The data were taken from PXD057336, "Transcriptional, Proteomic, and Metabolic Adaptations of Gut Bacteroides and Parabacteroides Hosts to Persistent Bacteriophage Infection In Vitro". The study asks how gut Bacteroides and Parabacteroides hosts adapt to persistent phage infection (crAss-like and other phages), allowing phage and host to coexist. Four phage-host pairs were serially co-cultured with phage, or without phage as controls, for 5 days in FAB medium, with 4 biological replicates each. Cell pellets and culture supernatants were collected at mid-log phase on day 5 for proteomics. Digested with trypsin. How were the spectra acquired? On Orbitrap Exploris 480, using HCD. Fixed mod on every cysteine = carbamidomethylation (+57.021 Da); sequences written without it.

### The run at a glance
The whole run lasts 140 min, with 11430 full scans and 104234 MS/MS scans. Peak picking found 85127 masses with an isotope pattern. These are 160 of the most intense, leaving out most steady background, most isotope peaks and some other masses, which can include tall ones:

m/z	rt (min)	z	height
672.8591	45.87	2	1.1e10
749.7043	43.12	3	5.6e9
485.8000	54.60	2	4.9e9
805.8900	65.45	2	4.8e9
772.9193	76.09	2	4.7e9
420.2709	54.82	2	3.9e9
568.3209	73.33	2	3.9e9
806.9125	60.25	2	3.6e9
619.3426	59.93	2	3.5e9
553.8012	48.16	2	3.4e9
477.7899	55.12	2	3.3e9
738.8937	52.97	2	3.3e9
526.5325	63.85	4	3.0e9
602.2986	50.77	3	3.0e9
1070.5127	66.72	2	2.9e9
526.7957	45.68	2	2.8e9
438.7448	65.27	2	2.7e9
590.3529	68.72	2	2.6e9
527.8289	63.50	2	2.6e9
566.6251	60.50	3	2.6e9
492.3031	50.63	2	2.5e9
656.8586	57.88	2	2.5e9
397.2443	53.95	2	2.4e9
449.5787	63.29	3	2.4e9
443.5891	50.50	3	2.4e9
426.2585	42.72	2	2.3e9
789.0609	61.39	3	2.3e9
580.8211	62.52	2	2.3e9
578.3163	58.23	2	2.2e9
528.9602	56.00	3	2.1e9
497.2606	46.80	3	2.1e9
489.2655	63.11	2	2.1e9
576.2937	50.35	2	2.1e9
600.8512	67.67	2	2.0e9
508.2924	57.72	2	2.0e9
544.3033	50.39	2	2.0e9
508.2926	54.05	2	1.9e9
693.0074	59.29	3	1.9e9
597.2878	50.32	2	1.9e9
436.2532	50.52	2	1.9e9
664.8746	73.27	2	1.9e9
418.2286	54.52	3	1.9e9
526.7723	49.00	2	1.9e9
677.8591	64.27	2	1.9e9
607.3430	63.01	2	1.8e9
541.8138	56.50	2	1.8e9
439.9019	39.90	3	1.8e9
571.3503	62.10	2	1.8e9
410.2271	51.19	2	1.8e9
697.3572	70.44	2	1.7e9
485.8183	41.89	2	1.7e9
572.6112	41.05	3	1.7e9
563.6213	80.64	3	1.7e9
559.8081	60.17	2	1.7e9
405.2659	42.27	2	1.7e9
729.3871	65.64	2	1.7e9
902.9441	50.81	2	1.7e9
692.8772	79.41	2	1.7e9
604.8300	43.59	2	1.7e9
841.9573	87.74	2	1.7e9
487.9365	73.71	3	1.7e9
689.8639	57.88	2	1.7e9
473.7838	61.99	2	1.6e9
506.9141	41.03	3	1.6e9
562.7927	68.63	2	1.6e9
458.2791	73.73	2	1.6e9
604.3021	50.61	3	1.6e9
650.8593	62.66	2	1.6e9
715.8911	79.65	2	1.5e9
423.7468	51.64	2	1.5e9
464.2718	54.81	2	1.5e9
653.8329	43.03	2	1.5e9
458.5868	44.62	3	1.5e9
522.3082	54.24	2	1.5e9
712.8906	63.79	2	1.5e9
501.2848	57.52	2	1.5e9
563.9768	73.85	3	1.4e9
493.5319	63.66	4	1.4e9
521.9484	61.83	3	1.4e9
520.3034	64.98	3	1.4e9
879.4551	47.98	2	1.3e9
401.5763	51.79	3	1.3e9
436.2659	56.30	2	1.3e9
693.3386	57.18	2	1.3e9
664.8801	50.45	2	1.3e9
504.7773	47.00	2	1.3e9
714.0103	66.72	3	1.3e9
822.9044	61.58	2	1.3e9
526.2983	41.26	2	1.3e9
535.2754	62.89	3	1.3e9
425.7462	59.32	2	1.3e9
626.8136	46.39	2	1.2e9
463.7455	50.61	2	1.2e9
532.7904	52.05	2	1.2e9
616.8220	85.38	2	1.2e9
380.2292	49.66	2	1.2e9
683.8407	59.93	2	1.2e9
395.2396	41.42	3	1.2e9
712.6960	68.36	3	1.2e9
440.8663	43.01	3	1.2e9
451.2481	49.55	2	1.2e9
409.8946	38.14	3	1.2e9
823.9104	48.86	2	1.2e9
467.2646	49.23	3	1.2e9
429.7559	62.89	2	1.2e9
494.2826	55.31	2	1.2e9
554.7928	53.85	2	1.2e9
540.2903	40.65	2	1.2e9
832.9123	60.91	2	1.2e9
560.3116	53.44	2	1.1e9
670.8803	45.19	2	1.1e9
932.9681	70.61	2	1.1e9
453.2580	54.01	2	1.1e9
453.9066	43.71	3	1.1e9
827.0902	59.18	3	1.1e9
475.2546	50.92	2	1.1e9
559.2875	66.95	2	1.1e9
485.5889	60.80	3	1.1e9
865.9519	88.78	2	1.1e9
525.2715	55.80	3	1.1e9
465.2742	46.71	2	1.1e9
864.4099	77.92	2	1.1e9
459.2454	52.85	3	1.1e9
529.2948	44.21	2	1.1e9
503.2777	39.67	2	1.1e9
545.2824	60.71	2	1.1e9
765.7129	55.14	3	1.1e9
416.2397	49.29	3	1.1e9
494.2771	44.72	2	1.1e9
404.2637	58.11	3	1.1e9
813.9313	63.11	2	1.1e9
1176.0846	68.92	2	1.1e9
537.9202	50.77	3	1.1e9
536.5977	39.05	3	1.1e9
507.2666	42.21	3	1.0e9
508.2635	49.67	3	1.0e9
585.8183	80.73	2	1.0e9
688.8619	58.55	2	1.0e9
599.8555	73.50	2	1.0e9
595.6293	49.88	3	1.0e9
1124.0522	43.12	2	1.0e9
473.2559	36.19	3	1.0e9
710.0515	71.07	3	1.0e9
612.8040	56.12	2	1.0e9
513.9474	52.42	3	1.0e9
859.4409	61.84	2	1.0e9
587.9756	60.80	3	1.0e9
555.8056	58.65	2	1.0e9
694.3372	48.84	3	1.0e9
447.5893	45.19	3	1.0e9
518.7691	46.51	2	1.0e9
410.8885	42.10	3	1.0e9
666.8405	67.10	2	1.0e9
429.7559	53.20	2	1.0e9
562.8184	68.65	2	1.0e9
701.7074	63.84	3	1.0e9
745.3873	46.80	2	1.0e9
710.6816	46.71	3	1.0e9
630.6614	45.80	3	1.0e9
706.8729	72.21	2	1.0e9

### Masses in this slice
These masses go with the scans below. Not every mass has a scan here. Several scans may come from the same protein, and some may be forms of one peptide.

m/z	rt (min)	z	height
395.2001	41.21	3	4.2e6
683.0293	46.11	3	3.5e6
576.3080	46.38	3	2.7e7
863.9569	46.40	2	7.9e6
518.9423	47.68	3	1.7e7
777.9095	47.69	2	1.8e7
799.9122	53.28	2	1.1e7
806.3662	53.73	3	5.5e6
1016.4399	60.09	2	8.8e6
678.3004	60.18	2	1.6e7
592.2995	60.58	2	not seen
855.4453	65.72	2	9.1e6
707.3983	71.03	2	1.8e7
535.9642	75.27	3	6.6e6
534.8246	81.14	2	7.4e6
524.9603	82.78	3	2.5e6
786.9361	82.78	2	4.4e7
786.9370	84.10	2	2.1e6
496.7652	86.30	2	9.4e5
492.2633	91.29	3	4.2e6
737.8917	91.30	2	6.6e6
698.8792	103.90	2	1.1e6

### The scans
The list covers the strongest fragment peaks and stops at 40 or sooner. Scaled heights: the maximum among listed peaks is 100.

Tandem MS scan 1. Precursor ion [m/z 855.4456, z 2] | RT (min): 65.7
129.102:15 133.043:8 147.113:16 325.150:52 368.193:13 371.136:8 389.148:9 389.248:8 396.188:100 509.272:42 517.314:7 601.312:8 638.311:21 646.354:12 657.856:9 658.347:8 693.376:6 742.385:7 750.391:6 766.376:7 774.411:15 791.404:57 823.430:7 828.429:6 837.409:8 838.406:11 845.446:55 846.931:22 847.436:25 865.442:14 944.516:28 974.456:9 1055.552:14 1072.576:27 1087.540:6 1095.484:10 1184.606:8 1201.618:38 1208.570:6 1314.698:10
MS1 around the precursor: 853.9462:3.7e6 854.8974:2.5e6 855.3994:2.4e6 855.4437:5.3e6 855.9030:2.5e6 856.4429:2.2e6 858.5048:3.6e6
Best match: [Gln->pyro-Glu]-QVNALEQVAQEQNKK (very strong)
Protein: Biotin/lipoyl-binding protein (DWW10_24615, A0A412XQK2, Bacteroides intestinalis)
What each peak is:
129.102 15 y1-H2O
133.043 8 unknown
147.113 16 y1
325.150 52 b3
368.193 13 a4
371.136 8 unknown
389.148 9 unknown
389.248 8 y3
396.188 100 b4
509.272 42 b5
517.314 7 y4
601.312 8 y10++
638.311 21 b6
646.354 12 y5
657.856 9 y11++
658.347 8 unknown
693.376 6 y12++
742.385 7 unknown
750.391 6 y13++
766.376 7 b7
774.411 15 y6
791.404 57 unknown
823.430 7 unknown
828.429 6 y7-NH3
837.409 8 unknown
838.406 11 unknown
845.446 55 y7
846.931 22 parent-NH3++
847.436 25 b8-H2O
865.442 14 b8
944.516 28 y8
974.456 9 unknown
1055.552 14 y9-NH3
1072.576 27 y9
1087.540 6 unknown
1095.484 10 unknown
1184.606 8 unknown
1201.618 38 y10
1208.570 6 unknown
1314.698 10 y11

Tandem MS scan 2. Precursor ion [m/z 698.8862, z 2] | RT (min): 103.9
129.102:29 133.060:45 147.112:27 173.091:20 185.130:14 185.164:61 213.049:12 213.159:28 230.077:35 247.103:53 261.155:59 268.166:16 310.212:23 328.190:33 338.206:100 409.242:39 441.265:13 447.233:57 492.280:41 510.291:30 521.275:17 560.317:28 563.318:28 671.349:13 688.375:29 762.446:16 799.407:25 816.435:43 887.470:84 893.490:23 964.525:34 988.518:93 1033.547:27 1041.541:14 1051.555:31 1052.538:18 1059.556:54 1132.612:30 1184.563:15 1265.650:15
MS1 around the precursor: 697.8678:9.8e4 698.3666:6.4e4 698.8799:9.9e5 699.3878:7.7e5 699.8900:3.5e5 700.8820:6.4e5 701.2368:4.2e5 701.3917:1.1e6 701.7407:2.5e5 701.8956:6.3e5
Best match: [Gln->pyro-Glu]-QIIATAQQLWNK (very strong)
Protein: Biotin/lipoyl-binding protein (DWW10_24615, A0A412XQK2, Bacteroides intestinalis)
What each peak is:
129.102 29 y1-H2O
133.060 45 unknown
147.112 27 y1
173.091 20 AT internal
185.130 14 unknown
185.164 61 unknown
213.049 12 unknown
213.159 28 unknown
230.077 35 unknown
247.103 53 unknown
261.155 59 y2
268.166 16 unknown
310.212 23 a3
328.190 33 unknown
338.206 100 b3
409.242 39 b4
441.265 13 unknown
447.233 57 y3
492.280 41 b5-H2O
510.291 30 b5
521.275 17 y9-H2O++
560.317 28 y4
563.318 28 b6-H2O
671.349 13 y5-NH3
688.375 29 y5
762.446 16 unknown
799.407 25 y6-NH3
816.435 43 y6
887.470 84 y7
893.490 23 unknown
964.525 34 unknown
988.518 93 y8
1033.547 27 unknown
1041.541 14 y9-H2O
1051.555 31 unknown
1052.538 18 unknown
1059.556 54 y9
1132.612 30 unknown
1184.563 15 unknown
1265.650 15 unknown
Likely interfering peptide: VLDLIAHMASVNN (2+, m/z 698.87): 133.060 = y1; 213.159 = b2; 247.103 = y2; 762.446 = b7; 893.490 = b8; 964.525 = b9; 1051.555 = b10; 1184.563 = y11

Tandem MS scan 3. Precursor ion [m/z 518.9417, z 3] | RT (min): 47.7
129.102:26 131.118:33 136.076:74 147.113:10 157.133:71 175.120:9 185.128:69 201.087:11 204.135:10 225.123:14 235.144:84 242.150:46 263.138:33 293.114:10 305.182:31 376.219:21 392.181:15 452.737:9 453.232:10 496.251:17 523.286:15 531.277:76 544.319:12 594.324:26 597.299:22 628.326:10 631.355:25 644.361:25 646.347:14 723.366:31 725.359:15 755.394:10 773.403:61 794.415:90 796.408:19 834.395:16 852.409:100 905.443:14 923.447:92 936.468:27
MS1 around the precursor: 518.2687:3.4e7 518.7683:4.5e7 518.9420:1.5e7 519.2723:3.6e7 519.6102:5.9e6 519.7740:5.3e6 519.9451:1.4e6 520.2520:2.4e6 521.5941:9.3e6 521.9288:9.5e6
Best match: TKSDLTLAQTTYGR (strong)
Protein: Biotin/lipoyl-binding protein (DWW10_24615, A0A412XQK2, Bacteroides intestinalis)
What each peak is:
129.102 26 unknown
131.118 33 unknown
136.076 74 immonium Y
147.113 10 unknown
157.133 71 unknown
175.120 9 y1
185.128 69 unknown
201.087 11 unknown
204.135 10 unknown
225.123 14 unknown
235.144 84 unknown
242.150 46 unknown
263.138 33 unknown
293.114 10 unknown
305.182 31 unknown
376.219 21 unknown
392.181 15 unknown
452.737 9 unknown
453.232 10 unknown
496.251 17 y4
523.286 15 unknown
531.277 76 unknown
544.319 12 unknown
594.324 26 unknown
597.299 22 y5
628.326 10 b6-H2O
631.355 25 unknown
644.361 25 unknown
646.347 14 b6
723.366 31 unknown
725.359 15 y6
755.394 10 unknown
773.403 61 unknown
794.415 90 unknown
796.408 19 y7
834.395 16 unknown
852.409 100 unknown
905.443 14 unknown
923.447 92 unknown
936.468 27 unknown
Likely interfering peptide: IAEEAFATGK (2+, m/z 518.77): 147.113 = y1; 185.128 = b2; 204.135 = y2; 305.182 = y3; 376.219 = y4; 523.286 = y5; 594.324 = y6; 723.366 = y7; 852.409 = y8; 923.447 = y9

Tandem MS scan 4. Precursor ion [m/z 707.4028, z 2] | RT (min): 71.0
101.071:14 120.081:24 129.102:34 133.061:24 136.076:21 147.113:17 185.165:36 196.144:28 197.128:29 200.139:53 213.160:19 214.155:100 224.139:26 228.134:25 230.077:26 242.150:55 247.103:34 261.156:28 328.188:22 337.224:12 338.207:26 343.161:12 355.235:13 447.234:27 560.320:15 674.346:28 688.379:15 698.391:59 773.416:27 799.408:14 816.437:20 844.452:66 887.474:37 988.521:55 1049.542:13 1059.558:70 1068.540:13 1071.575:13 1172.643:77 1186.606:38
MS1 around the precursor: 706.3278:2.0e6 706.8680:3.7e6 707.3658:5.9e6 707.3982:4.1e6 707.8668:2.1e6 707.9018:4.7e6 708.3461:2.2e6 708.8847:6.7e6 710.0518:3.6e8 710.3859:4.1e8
Compared with scan 2, the neutral mass is about 17.03 Da heavier. Shared peaks include that scan's y2, y3, y4, y5, y6, y7, y8 and y9. Moved by the same mass: that scan's b3 to 355.235.
Best match: QIIATAQQLWNK (strong)
Protein: Biotin/lipoyl-binding protein (DWW10_24615, A0A412XQK2, Bacteroides intestinalis)
What each peak is:
101.071 14 a1
120.081 24 unknown
129.102 34 y1-H2O
133.061 24 unknown
136.076 21 unknown
147.113 17 y1
185.165 36 unknown
196.144 28 unknown
197.128 29 unknown
200.139 53 unknown
213.160 19 unknown
214.155 100 a2
224.139 26 b2-H2O
228.134 25 unknown
230.077 26 unknown
242.150 55 b2
247.103 34 unknown
261.156 28 y2
328.188 22 unknown
337.224 12 b3-H2O
338.207 26 b3-NH3
343.161 12 unknown
355.235 13 b3
447.234 27 y3
560.320 15 y4
674.346 28 unknown
688.379 15 y5
698.391 59 parent-H2O++
773.416 27 unknown
799.408 14 y6-NH3
816.437 20 y6
844.452 66 unknown
887.474 37 y7
988.521 55 y8
1049.542 13 unknown
1059.558 70 y9
1068.540 13 unknown
1071.575 13 unknown
1172.643 77 y10
1186.606 38 unknown

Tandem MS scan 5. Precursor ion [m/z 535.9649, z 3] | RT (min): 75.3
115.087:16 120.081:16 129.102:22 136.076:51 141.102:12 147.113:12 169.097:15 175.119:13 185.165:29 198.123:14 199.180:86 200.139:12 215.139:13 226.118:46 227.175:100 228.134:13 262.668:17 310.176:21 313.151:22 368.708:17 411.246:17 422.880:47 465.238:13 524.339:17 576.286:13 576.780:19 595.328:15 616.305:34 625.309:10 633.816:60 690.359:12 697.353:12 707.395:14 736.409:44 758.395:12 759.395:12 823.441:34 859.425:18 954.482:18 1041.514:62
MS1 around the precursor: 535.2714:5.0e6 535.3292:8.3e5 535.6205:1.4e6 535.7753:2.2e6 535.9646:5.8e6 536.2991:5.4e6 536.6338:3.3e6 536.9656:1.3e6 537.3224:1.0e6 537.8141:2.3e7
Best match: LLLPQSMSPDIHVR (very strong)
Protein: PqqD family protein (DWX27_04305, A0A415A8P1, Bacteroides intestinalis)
What each peak is:
115.087 16 unknown
120.081 16 unknown
129.102 22 unknown
136.076 51 unknown
141.102 12 unknown
147.113 12 unknown
169.097 15 unknown
175.119 13 y1
185.165 29 unknown
198.123 14 PQ-CO internal
199.180 86 a2
200.139 12 unknown
215.139 13 unknown
226.118 46 PQ internal
227.175 100 b2
228.134 13 unknown
262.668 17 y4++
310.176 21 unknown
313.151 22 PQS internal
368.708 17 y6++
411.246 17 y3
422.880 47 y11+++
465.238 13 unknown
524.339 17 unknown
576.286 13 y10-H2O++
576.780 19 y10-NH3++
595.328 15 unknown
616.305 34 unknown
625.309 10 y11-NH3++
633.816 60 y11++
690.359 12 y12++
697.353 12 unknown
707.395 14 unknown
736.409 44 y6
758.395 12 unknown
759.395 12 unknown
823.441 34 y7
859.425 18 unknown
954.482 18 y8
1041.514 62 y9

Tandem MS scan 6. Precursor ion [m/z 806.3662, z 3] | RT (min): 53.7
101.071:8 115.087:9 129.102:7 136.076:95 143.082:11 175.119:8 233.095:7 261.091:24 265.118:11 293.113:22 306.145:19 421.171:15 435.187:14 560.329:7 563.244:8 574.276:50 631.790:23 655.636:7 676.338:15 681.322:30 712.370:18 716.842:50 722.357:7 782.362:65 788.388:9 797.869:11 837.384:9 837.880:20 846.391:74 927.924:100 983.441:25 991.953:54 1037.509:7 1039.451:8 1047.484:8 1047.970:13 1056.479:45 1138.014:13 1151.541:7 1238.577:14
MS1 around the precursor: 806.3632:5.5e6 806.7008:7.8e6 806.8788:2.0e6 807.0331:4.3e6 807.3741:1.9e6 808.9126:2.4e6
Best match: AAYEQYQMAVDGAQSEDRASAR (very strong)
Protein: Biotin/lipoyl-binding protein (DWW10_24615, A0A412XQK2, Bacteroides intestinalis)
What each peak is:
101.071 8 immonium Q
115.087 9 a2
129.102 7 unknown
136.076 95 immonium Y
143.082 11 b2
175.119 8 y1
233.095 7 unknown
261.091 24 unknown
265.118 11 YE-CO internal
293.113 22 YE internal
306.145 19 b3
421.171 15 YEQ internal
435.187 14 b4
560.329 7 y5
563.244 8 b5
574.276 50 y11++
631.790 23 y12++
655.636 7 unknown
676.338 15 unknown
681.322 30 y13++
712.370 18 unknown
716.842 50 y14++
722.357 7 unknown
782.362 65 y15++
788.388 9 unknown
797.869 11 unknown
837.384 9 y16-H2O++
837.880 20 y16-NH3++
846.391 74 y16++
927.924 100 y17++
983.441 25 y18-NH3++
991.953 54 y18++
1037.509 7 unknown
1039.451 8 unknown
1047.484 8 unknown
1047.970 13 y19-NH3++
1056.479 45 y19++
1138.014 13 y20++
1151.541 7 unknown
1238.577 14 unknown
Likely interfering peptide: MEISNTSHPFYTGK (2+, m/z 806.38): 261.091 = b2; 712.370 = y6; 1037.509 = y9; 1151.541 = y10; 1238.577 = y11

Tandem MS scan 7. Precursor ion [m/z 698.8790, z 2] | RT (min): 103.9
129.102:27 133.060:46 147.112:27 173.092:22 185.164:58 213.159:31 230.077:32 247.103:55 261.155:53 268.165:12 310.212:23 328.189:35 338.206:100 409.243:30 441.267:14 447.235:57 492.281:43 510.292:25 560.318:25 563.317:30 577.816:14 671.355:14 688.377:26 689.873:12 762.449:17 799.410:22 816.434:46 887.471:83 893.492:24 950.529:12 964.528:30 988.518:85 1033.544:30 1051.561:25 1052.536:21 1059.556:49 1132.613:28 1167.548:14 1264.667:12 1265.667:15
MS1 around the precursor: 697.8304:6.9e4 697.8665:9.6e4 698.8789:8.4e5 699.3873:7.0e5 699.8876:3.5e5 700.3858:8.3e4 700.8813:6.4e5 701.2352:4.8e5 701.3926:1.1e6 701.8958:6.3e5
Same precursor as scan 2 and at about the same time. The peaks in common include scan 2's y2, y3, y4, y5, y6, y7, y8 and y9.
Best match: [Gln->pyro-Glu]-QIIATAQQLWNK (strong)
Protein: Biotin/lipoyl-binding protein (DWW10_24615, A0A412XQK2, Bacteroides intestinalis)
What each peak is:
129.102 27 y1-H2O
133.060 46 unknown
147.112 27 y1
173.092 22 AT internal
185.164 58 unknown
213.159 31 unknown
230.077 32 unknown
247.103 55 unknown
261.155 53 y2
268.165 12 unknown
310.212 23 a3
328.189 35 unknown
338.206 100 b3
409.243 30 b4
441.267 14 unknown
447.235 57 y3
492.281 43 b5-H2O
510.292 25 b5
560.318 25 y4
563.317 30 b6-H2O
577.816 14 y10-H2O++
671.355 14 y5-NH3
688.377 26 y5
689.873 12 parent-H2O++
762.449 17 unknown
799.410 22 y6-NH3
816.434 46 y6
887.471 83 y7
893.492 24 unknown
950.529 12 b9
964.528 30 unknown
988.518 85 y8
1033.544 30 unknown
1051.561 25 unknown
1052.536 21 unknown
1059.556 49 y9
1132.613 28 unknown
1167.548 14 unknown
1264.667 12 unknown
1265.667 15 unknown
Likely interfering peptide: VLDLIAHMASVNN (2+, m/z 698.87): 133.060 = y1; 213.159 = b2; 247.103 = y2; 328.189 = b3; 441.267 = b4; 762.449 = b7; 893.492 = b8; 964.528 = b9; 1051.561 = b10; 1264.667 = b12

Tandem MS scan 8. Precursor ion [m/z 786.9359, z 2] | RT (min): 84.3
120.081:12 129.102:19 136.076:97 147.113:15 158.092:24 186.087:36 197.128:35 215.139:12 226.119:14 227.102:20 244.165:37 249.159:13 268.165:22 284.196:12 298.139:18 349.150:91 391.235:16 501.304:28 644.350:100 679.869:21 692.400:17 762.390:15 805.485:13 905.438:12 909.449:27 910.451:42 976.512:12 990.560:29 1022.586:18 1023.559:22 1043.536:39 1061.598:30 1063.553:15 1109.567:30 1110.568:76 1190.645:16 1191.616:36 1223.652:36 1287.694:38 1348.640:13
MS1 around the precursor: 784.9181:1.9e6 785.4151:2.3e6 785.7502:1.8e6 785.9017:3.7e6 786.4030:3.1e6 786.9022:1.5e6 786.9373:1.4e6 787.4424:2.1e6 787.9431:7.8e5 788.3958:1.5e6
Best match: LTAPEAGQISTIFPK (very strong)
Protein: Biotin/lipoyl-binding protein (DWW10_24615, A0A412XQK2, Bacteroides intestinalis)
What each peak is:
120.081 12 immonium F
129.102 19 y1-H2O
136.076 97 unknown
147.113 15 y1
158.092 24 unknown
186.087 36 unknown
197.128 35 b2-H2O
215.139 12 b2
226.119 14 unknown
227.102 20 unknown
244.165 37 y2
249.159 13 unknown
268.165 22 b3-H2O
284.196 12 unknown
298.139 18 APE internal
349.150 91 unknown
391.235 16 y3
501.304 28 unknown
644.350 100 y12++
679.869 21 y13++
692.400 17 y6
762.390 15 unknown
805.485 13 y7
905.438 12 unknown
909.449 27 unknown
910.451 42 unknown
976.512 12 unknown
990.560 29 y9
1022.586 18 unknown
1023.559 22 unknown
1043.536 39 unknown
1061.598 30 y10
1063.553 15 unknown
1109.567 30 unknown
1110.568 76 unknown
1190.645 16 y11
1191.616 36 unknown
1223.652 36 unknown
1287.694 38 y12
1348.640 13 unknown
Likely interfering peptide: NAYISIFTCPSVAK (2+, m/z 785.90): 186.087 = b2; 349.150 = b3; 501.304 = y5; 909.449 = y8; 1109.567 = y10

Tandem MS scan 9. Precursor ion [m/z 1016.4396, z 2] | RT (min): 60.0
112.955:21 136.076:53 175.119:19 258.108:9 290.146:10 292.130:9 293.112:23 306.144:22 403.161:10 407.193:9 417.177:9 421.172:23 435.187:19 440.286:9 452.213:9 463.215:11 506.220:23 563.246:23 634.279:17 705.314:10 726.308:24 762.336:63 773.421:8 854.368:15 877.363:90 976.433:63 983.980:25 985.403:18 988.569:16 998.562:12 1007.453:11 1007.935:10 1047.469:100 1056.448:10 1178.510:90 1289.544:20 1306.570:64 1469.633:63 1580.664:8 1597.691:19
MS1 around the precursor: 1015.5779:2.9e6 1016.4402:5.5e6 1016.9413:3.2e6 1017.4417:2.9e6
Against scan 6, the neutral mass is about 385.21 Da lighter. Shared peaks include scan 6's b3, b4, b5 and y1.
Best match: AAYEQYQMAVDGAQSEDR (very strong)
Protein: Biotin/lipoyl-binding protein (DWW10_24615, A0A412XQK2, Bacteroides intestinalis)
What each peak is:
112.955 21 unknown
136.076 53 immonium Y
175.119 19 y1
258.108 9 EQ internal
290.146 10 y2
292.130 9 QY internal
293.112 23 YE internal
306.144 22 b3
403.161 10 YEQ-H2O internal
407.193 9 a4
417.177 9 b4-H2O
421.172 23 YEQ internal
435.187 19 b4
440.286 9 unknown
452.213 9 unknown
463.215 11 unknown
506.220 23 y4
563.246 23 b5
634.279 17 y5
705.314 10 y6
726.308 24 b6
762.336 63 y7
773.421 8 unknown
854.368 15 b7
877.363 90 y8
976.433 63 y9
983.980 25 unknown
985.403 18 b8
988.569 16 unknown
998.562 12 unknown
1007.453 11 unknown
1007.935 10 parent-NH3++
1047.469 100 y10
1056.448 10 b9
1178.510 90 y11
1289.544 20 y12-NH3
1306.570 64 y12
1469.633 63 y13
1580.664 8 y14-NH3
1597.691 19 y14

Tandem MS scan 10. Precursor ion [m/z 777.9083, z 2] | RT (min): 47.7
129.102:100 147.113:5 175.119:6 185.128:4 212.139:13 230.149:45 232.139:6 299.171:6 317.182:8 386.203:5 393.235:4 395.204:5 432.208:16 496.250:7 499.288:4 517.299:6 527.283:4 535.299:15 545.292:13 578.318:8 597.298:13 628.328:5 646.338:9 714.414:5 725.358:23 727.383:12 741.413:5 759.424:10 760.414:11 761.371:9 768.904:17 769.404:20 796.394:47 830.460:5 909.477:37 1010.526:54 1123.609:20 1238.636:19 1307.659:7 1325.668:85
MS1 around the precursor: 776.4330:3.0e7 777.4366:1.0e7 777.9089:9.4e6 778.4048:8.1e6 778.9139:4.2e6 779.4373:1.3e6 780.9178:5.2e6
Same neutral mass as scan 3, in a different charge state and at about the same time. The peaks in common include scan 3's b6, y1, y4, y5, y6 and y7.
Best match: TKSDLTLAQTTYGR (very strong)
Protein: Biotin/lipoyl-binding protein (DWW10_24615, A0A412XQK2, Bacteroides intestinalis)
What each peak is:
129.102 100 unknown
147.113 5 unknown
175.119 6 y1
185.128 4 LA internal
212.139 13 b2-H2O
230.149 45 b2
232.139 6 y2
299.171 6 b3-H2O
317.182 8 b3
386.203 5 unknown
393.235 4 unknown
395.204 5 y3
432.208 16 b4
496.250 7 y4
499.288 4 unknown
517.299 6 a5
527.283 4 b5-H2O
535.299 15 unknown
545.292 13 b5
578.318 8 unknown
597.298 13 y5
628.328 5 b6-H2O
646.338 9 b6
714.414 5 unknown
725.358 23 y6
727.383 12 y13++
741.413 5 b7-H2O
759.424 10 b7
760.414 11 unknown
761.371 9 unknown
768.904 17 parent-H2O++
769.404 20 parent-H2O++ iso1
796.394 47 y7
830.460 5 b8
909.477 37 y8
1010.526 54 y9
1123.609 20 y10
1238.636 19 y11
1307.659 7 y12-H2O
1325.668 85 y12

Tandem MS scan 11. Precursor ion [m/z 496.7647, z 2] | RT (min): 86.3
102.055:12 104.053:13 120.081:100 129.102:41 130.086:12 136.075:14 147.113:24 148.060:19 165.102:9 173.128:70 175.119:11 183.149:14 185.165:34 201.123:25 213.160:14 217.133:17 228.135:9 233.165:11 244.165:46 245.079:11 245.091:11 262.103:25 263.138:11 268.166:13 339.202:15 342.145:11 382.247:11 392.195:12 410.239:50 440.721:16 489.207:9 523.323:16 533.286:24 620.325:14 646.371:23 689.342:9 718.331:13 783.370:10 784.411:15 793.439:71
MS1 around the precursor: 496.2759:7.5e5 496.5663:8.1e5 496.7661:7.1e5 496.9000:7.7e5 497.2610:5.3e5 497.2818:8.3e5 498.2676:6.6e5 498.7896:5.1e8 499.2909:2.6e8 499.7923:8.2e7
Best match: none found

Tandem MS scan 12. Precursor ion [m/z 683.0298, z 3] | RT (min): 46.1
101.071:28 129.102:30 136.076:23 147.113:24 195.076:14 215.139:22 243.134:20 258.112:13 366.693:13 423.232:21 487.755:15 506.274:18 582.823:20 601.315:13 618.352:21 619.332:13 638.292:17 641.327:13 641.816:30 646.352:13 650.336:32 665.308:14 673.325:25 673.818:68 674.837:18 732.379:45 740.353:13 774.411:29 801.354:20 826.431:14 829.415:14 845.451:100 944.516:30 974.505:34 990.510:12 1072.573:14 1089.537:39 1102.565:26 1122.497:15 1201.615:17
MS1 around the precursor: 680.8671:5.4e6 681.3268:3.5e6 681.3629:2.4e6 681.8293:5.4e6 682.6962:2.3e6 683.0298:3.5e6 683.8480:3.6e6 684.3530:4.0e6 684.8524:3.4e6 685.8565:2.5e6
Best match: YRQVNALEQVAQEQNKK as its M+1 isotope (very strong)
Protein: Biotin/lipoyl-binding protein (DWW10_24615, A0A412XQK2, Bacteroides intestinalis)
What each peak is:
101.071 28 immonium Q
129.102 30 y1-H2O
136.076 23 immonium Y
147.113 24 y1
195.076 14 unknown
215.139 22 LE-CO internal
243.134 20 LE internal
258.112 13 unknown
366.693 13 b6++
423.232 21 b7++
487.755 15 b8++
506.274 18 unknown
582.823 20 unknown
601.315 13 b10++
618.352 21 unknown
619.332 13 unknown
638.292 17 unknown
641.327 13 unknown
641.816 30 unknown
646.352 13 y5
650.336 32 unknown
665.308 14 unknown
673.325 25 unknown
673.818 68 unknown
674.837 18 unknown
732.379 45 b6
740.353 13 unknown
774.411 29 y6
801.354 20 unknown
826.431 14 unknown
829.415 14 b14++
845.451 100 b7
944.516 30 y8
974.505 34 b8
990.510 12 unknown
1072.573 14 y9
1089.537 39 unknown
1102.565 26 b9
1122.497 15 unknown
1201.615 17 b10

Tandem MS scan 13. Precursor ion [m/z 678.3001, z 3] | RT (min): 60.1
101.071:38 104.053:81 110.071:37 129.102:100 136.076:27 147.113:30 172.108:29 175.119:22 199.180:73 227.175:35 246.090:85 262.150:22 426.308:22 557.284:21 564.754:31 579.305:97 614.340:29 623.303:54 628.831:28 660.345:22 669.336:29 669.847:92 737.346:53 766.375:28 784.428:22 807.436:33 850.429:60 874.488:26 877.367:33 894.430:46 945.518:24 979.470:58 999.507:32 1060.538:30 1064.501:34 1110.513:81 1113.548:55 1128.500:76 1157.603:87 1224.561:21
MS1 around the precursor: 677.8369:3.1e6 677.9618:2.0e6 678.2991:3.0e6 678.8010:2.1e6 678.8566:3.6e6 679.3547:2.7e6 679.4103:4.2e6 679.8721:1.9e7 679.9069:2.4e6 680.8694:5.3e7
Best match: AAYEQYQMAVDGAQSEDR as its M+1 isotope (weak)
Protein: Biotin/lipoyl-binding protein (DWW10_24615, A0A412XQK2, Bacteroides intestinalis), if the peptide is right
What each peak is:
101.071 38 immonium Q
104.053 81 immonium M
110.071 37 unknown
129.102 100 unknown
136.076 27 immonium Y
147.113 30 unknown
172.108 29 unknown
175.119 22 y1
199.180 73 unknown
227.175 35 unknown
246.090 85 unknown
262.150 22 unknown
426.308 22 unknown
557.284 21 unknown
564.754 31 unknown
579.305 97 unknown
614.340 29 unknown
623.303 54 unknown
628.831 28 unknown
660.345 22 unknown
669.336 29 unknown
669.847 92 unknown
737.346 53 unknown
766.375 28 unknown
784.428 22 unknown
807.436 33 unknown
850.429 60 unknown
874.488 26 unknown
877.367 33 y8
894.430 46 unknown
945.518 24 unknown
979.470 58 unknown
999.507 32 unknown
1060.538 30 unknown
1064.501 34 unknown
1110.513 81 unknown
1113.548 55 unknown
1128.500 76 unknown
1157.603 87 unknown
1224.561 21 unknown

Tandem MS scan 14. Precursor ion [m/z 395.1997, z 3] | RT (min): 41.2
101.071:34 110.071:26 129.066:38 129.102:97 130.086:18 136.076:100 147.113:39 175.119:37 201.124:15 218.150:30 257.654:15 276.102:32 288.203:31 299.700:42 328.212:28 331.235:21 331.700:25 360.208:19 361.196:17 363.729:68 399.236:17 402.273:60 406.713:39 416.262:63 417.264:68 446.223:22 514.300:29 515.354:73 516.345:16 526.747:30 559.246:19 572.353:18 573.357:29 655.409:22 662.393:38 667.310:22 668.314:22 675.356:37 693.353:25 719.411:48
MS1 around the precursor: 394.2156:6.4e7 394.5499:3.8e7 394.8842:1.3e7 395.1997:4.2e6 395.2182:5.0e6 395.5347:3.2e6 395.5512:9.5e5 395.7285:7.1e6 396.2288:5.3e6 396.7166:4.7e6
Best match: LEEHGSAVWR (strong)
Protein: PqqD family protein (DWX27_04305, A0A415A8P1, Bacteroides intestinalis)
What each peak is:
101.071 34 unknown
110.071 26 immonium H
129.066 38 unknown
129.102 97 unknown
130.086 18 unknown
136.076 100 unknown
147.113 39 unknown
175.119 37 y1
201.124 15 unknown
218.150 30 unknown
257.654 15 unknown
276.102 32 unknown
288.203 31 unknown
299.700 42 unknown
328.212 28 unknown
331.235 21 unknown
331.700 25 unknown
360.208 19 unknown
361.196 17 y2
363.729 68 unknown
399.236 17 unknown
402.273 60 unknown
406.713 39 y7++
416.262 63 unknown
417.264 68 unknown
446.223 22 unknown
514.300 29 unknown
515.354 73 unknown
516.345 16 unknown
526.747 30 y9-H2O++
559.246 19 unknown
572.353 18 unknown
573.357 29 unknown
655.409 22 unknown
662.393 38 unknown
667.310 22 unknown
668.314 22 unknown
675.356 37 y6
693.353 25 unknown
719.411 48 unknown
Likely interfering peptide: AGM[Oxidation]IALAK (2+, m/z 395.73): 129.066 = b2; 147.113 = y1; 218.150 = y2; 276.102 = b3; 331.235 = y3; 402.273 = y4; 515.354 = y5; 662.393 = y6; 719.411 = y7

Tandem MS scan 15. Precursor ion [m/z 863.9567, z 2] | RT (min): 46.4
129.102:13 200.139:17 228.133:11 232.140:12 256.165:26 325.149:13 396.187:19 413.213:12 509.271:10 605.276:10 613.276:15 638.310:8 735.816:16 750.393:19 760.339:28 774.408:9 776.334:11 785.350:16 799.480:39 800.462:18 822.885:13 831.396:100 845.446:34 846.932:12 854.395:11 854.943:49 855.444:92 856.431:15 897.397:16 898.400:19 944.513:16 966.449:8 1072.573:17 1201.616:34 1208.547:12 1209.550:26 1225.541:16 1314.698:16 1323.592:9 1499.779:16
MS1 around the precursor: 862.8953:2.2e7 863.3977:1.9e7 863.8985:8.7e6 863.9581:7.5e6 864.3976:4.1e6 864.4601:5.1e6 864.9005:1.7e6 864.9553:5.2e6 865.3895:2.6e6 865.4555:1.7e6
Against scan 1, the neutral mass is about 17.02 Da heavier. The peaks in common include that scan's y6, y7, y8, y9, y10, y11 and y13++. Shifted by that mass: that scan's b4 to 413.213.
Best match: QVNALEQVAQEQNKK (very strong)
Protein: Biotin/lipoyl-binding protein (DWW10_24615, A0A412XQK2, Bacteroides intestinalis)
What each peak is:
129.102 13 y1-H2O
200.139 17 a2
228.133 11 b2
232.140 12 unknown
256.165 26 unknown
325.149 13 b3-NH3
396.187 19 b4-NH3
413.213 12 b4
509.271 10 b5-NH3
605.276 10 unknown
613.276 15 unknown
638.310 8 b6-NH3
735.816 16 unknown
750.393 19 y13++
760.339 28 unknown
774.408 9 y6
776.334 11 unknown
785.350 16 unknown
799.480 39 unknown
800.462 18 unknown
822.885 13 unknown
831.396 100 unknown
845.446 34 y7
846.932 12 unknown
854.395 11 unknown
854.943 49 parent-H2O++
855.444 92 parent-NH3++
856.431 15 unknown
897.397 16 unknown
898.400 19 unknown
944.513 16 y8
966.449 8 unknown
1072.573 17 y9
1201.616 34 y10
1208.547 12 unknown
1209.550 26 unknown
1225.541 16 unknown
1314.698 16 y11
1323.592 9 unknown
1499.779 16 y13
Likely interfering peptide: GVVM[Oxidation]NPVDHPMGGGEGR (2+, m/z 862.89): 232.140 = y2; 256.165 = b3; 760.339 = y8; 897.397 = y9; 1208.547 = y12

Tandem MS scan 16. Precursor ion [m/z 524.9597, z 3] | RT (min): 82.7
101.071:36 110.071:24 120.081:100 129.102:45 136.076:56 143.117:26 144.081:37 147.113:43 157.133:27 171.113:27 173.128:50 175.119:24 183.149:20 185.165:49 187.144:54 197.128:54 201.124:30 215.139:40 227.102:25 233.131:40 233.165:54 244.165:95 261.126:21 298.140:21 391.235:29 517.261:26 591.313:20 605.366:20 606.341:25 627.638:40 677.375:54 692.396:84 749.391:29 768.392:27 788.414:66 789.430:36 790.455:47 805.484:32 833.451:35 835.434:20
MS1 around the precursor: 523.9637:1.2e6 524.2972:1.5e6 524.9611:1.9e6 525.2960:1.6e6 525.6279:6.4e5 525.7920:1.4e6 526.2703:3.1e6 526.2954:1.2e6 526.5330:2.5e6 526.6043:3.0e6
The same neutral mass as scan 8, at another charge, but 2 min earlier. Shared peaks include scan 8's b2, y1, y2, y3, y6 and y7.
Best match: LTAPEAGQISTIFPK (very strong)
Protein: Biotin/lipoyl-binding protein (DWW10_24615, A0A412XQK2, Bacteroides intestinalis)
What each peak is:
101.071 36 immonium Q
110.071 24 unknown
120.081 100 immonium F
129.102 45 y1-H2O
136.076 56 unknown
143.117 26 unknown
144.081 37 unknown
147.113 43 y1
157.133 27 unknown
171.113 27 unknown
173.128 50 unknown
175.119 24 unknown
183.149 20 unknown
185.165 49 unknown
187.144 54 a2
197.128 54 b2-H2O
201.124 30 unknown
215.139 40 b2
227.102 25 unknown
233.131 40 unknown
233.165 54 unknown
244.165 95 y2
261.126 21 unknown
298.140 21 APE internal
391.235 29 y3
517.261 26 unknown
591.313 20 unknown
605.366 20 y5
606.341 25 unknown
627.638 40 unknown
677.375 54 unknown
692.396 84 y6
749.391 29 unknown
768.392 27 b8
788.414 66 unknown
789.430 36 unknown
790.455 47 unknown
805.484 32 y7
833.451 35 unknown
835.434 20 unknown

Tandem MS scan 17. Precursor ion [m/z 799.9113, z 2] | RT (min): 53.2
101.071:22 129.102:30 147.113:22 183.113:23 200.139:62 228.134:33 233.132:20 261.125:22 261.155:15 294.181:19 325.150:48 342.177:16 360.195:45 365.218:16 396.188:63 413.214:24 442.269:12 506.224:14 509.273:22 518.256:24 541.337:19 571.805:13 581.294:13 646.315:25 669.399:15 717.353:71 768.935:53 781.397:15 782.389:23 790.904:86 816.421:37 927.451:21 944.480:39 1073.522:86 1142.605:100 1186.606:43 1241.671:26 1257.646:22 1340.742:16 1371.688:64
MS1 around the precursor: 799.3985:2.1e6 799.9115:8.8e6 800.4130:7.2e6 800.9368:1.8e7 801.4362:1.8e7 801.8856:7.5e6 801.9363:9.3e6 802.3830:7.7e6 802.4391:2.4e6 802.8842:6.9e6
Compared with scan 15, the neutral mass is about 128.09 Da lighter. Recurring here: scan 15's b2 and b4. Moved by the same mass: that scan's y6 to 646.315 (y5 here), y7 to 717.353 (y6 here), y8 to 816.421 (y7 here), y9 to 944.480 (y8 here), y10 to 1073.522 (y9 here).
Best match: QVNALEQVAQEQNK (very strong)
Protein: Biotin/lipoyl-binding protein (DWW10_24615, A0A412XQK2, Bacteroides intestinalis)
What each peak is:
101.071 22 a1
129.102 30 y1-H2O
147.113 22 y1
183.113 23 unknown
200.139 62 a2
228.134 33 b2
233.132 20 unknown
261.125 22 unknown
261.155 15 y2
294.181 19 unknown
325.150 48 b3-NH3
342.177 16 b3
360.195 45 unknown
365.218 16 unknown
396.188 63 b4-NH3
413.214 24 b4
442.269 12 unknown
506.224 14 unknown
509.273 22 b5-NH3
518.256 24 y4
541.337 19 unknown
571.805 13 unknown
581.294 13 unknown
646.315 25 y5
669.399 15 unknown
717.353 71 y6
768.935 53 unknown
781.397 15 unknown
782.389 23 unknown
790.904 86 parent-H2O++
816.421 37 y7
927.451 21 y8-NH3
944.480 39 y8
1073.522 86 y9
1142.605 100 unknown
1186.606 43 y10
1241.671 26 unknown
1257.646 22 y11
1340.742 16 unknown
1371.688 64 y12

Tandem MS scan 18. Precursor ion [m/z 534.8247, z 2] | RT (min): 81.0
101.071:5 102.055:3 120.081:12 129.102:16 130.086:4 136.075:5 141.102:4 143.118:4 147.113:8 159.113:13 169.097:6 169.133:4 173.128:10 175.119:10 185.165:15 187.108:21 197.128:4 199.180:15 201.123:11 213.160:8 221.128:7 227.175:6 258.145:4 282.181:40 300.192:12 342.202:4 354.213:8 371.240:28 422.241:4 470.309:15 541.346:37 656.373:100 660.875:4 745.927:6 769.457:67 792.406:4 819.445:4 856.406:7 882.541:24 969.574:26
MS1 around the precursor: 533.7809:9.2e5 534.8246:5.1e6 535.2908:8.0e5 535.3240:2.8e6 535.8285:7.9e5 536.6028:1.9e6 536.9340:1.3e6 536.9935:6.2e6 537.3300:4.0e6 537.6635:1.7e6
Best match: VSLLDAVPVR (very strong)
Protein: PqqD family protein (DWX27_04305, A0A415A8P1, Bacteroides intestinalis)
What each peak is:
101.071 5 unknown
102.055 3 unknown
120.081 12 unknown
129.102 16 unknown
130.086 4 unknown
136.075 5 unknown
141.102 4 unknown
143.118 4 unknown
147.113 8 unknown
159.113 13 a2
169.097 6 b2-H2O
169.133 4 VP-CO internal
173.128 10 SL-CO internal
175.119 10 y1
185.165 15 unknown
187.108 21 b2
197.128 4 VP internal
199.180 15 LL-CO internal
201.123 11 SL internal
213.160 8 unknown
221.128 7 unknown
227.175 6 LL internal
258.145 4 unknown
282.181 40 b3-H2O
300.192 12 b3
342.202 4 LLD internal
354.213 8 y3-NH3
371.240 28 y3
422.241 4 unknown
470.309 15 y4
541.346 37 y5
656.373 100 y6
660.875 4 unknown
745.927 6 unknown
769.457 67 y7
792.406 4 unknown
819.445 4 unknown
856.406 7 unknown
882.541 24 y8
969.574 26 y9

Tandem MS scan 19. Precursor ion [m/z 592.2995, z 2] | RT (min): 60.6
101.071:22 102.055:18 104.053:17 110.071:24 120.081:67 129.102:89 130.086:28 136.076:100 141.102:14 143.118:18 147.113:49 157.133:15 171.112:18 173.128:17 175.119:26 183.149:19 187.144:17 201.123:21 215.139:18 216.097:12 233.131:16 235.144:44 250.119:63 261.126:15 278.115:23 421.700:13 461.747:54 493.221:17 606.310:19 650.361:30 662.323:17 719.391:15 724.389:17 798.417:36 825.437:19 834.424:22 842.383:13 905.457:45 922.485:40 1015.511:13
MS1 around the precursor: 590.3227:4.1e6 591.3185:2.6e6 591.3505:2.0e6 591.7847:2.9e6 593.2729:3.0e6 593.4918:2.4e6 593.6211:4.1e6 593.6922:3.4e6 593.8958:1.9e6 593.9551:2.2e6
Best match: unassigned

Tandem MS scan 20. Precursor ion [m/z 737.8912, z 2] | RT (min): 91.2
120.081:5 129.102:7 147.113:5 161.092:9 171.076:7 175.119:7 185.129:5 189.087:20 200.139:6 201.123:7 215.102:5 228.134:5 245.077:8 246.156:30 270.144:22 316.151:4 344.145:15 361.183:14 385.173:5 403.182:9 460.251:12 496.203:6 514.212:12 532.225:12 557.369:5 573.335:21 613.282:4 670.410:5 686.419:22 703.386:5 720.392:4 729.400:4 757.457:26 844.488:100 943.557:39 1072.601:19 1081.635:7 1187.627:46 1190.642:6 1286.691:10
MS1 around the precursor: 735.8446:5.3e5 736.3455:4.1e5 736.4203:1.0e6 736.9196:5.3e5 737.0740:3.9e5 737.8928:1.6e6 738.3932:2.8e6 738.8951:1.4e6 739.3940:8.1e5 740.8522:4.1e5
Best match: STVDEVSALLVDAR (very strong)
Protein: Biotin/lipoyl-binding protein (DWW10_24615, A0A412XQK2, Bacteroides intestinalis)
What each peak is:
120.081 5 unknown
129.102 7 unknown
147.113 5 unknown
161.092 9 a2
171.076 7 b2-H2O
175.119 7 y1
185.129 5 AL internal
189.087 20 b2
200.139 6 unknown
201.123 7 TV internal
215.102 5 VD internal
228.134 5 unknown
245.077 8 DE internal
246.156 30 y2
270.144 22 b3-H2O
316.151 4 TVD internal
344.145 15 VDE internal
361.183 14 y3
385.173 5 b4-H2O
403.182 9 b4
460.251 12 y4
496.203 6 unknown
514.212 12 b5-H2O
532.225 12 b5
557.369 5 unknown
573.335 21 y5
613.282 4 b6-H2O
670.410 5 unknown
686.419 22 y6
703.386 5 unknown
720.392 4 unknown
729.400 4 unknown
757.457 26 y7
844.488 100 y8
943.557 39 y9
1072.601 19 y10
1081.635 7 unknown
1187.627 46 y11
1190.642 6 unknown
1286.691 10 y12

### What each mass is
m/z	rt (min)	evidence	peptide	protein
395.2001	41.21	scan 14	LEEHGSAVWR	PqqD family protein (A0A415A8P1)
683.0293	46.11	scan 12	YRQVNALEQVAQEQNKK as its M+1 isotope	Biotin/lipoyl-binding protein (A0A412XQK2)
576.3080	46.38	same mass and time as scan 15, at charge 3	QVNALEQVAQEQNKK	Biotin/lipoyl-binding protein (A0A412XQK2)
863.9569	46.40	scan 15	QVNALEQVAQEQNKK	Biotin/lipoyl-binding protein (A0A412XQK2)
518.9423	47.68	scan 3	TKSDLTLAQTTYGR	Biotin/lipoyl-binding protein (A0A412XQK2)
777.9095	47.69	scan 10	TKSDLTLAQTTYGR	Biotin/lipoyl-binding protein (A0A412XQK2)
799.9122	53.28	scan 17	QVNALEQVAQEQNK	Biotin/lipoyl-binding protein (A0A412XQK2)
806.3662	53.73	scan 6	AAYEQYQMAVDGAQSEDRASAR	Biotin/lipoyl-binding protein (A0A412XQK2)
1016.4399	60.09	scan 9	AAYEQYQMAVDGAQSEDR	Biotin/lipoyl-binding protein (A0A412XQK2)
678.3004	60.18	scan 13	AAYEQYQMAVDGAQSEDR as its M+1 isotope (only a guess)	Biotin/lipoyl-binding protein (A0A412XQK2), if the peptide is right
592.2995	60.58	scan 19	not assigned	-
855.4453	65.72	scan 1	[Gln->pyro-Glu]-QVNALEQVAQEQNKK	Biotin/lipoyl-binding protein (A0A412XQK2)
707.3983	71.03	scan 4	QIIATAQQLWNK	Biotin/lipoyl-binding protein (A0A412XQK2)
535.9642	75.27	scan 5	LLLPQSMSPDIHVR	PqqD family protein (A0A415A8P1)
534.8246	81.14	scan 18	VSLLDAVPVR	PqqD family protein (A0A415A8P1)
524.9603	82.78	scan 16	LTAPEAGQISTIFPK	Biotin/lipoyl-binding protein (A0A412XQK2)
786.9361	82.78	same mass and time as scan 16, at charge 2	LTAPEAGQISTIFPK	Biotin/lipoyl-binding protein (A0A412XQK2)
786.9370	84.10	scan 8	LTAPEAGQISTIFPK	Biotin/lipoyl-binding protein (A0A412XQK2)
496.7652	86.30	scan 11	not assigned	-
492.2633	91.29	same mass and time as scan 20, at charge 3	STVDEVSALLVDAR	Biotin/lipoyl-binding protein (A0A412XQK2)
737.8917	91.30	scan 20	STVDEVSALLVDAR	Biotin/lipoyl-binding protein (A0A412XQK2)
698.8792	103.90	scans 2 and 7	[Gln->pyro-Glu]-QIIATAQQLWNK	Biotin/lipoyl-binding protein (A0A412XQK2)

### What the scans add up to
- Scans 1, 2, 3, 4, 6, 7, 8, 9, 10, 12, 15, 16, 17 and 20: 9 peptides of Biotin/lipoyl-binding protein (DWW10_24615, A0A412XQK2, Bacteroides intestinalis). These scans cover residues 85-101, 109-134, 165-186 and 194-222 of its 329 residues. Scan 13 may belong here too.
- Scans 5, 14 and 18: 3 peptides of PqqD family protein (DWX27_04305, A0A415A8P1, Bacteroides intestinalis). These scans cover residues 8-17 and 45-68 of its 117 residues.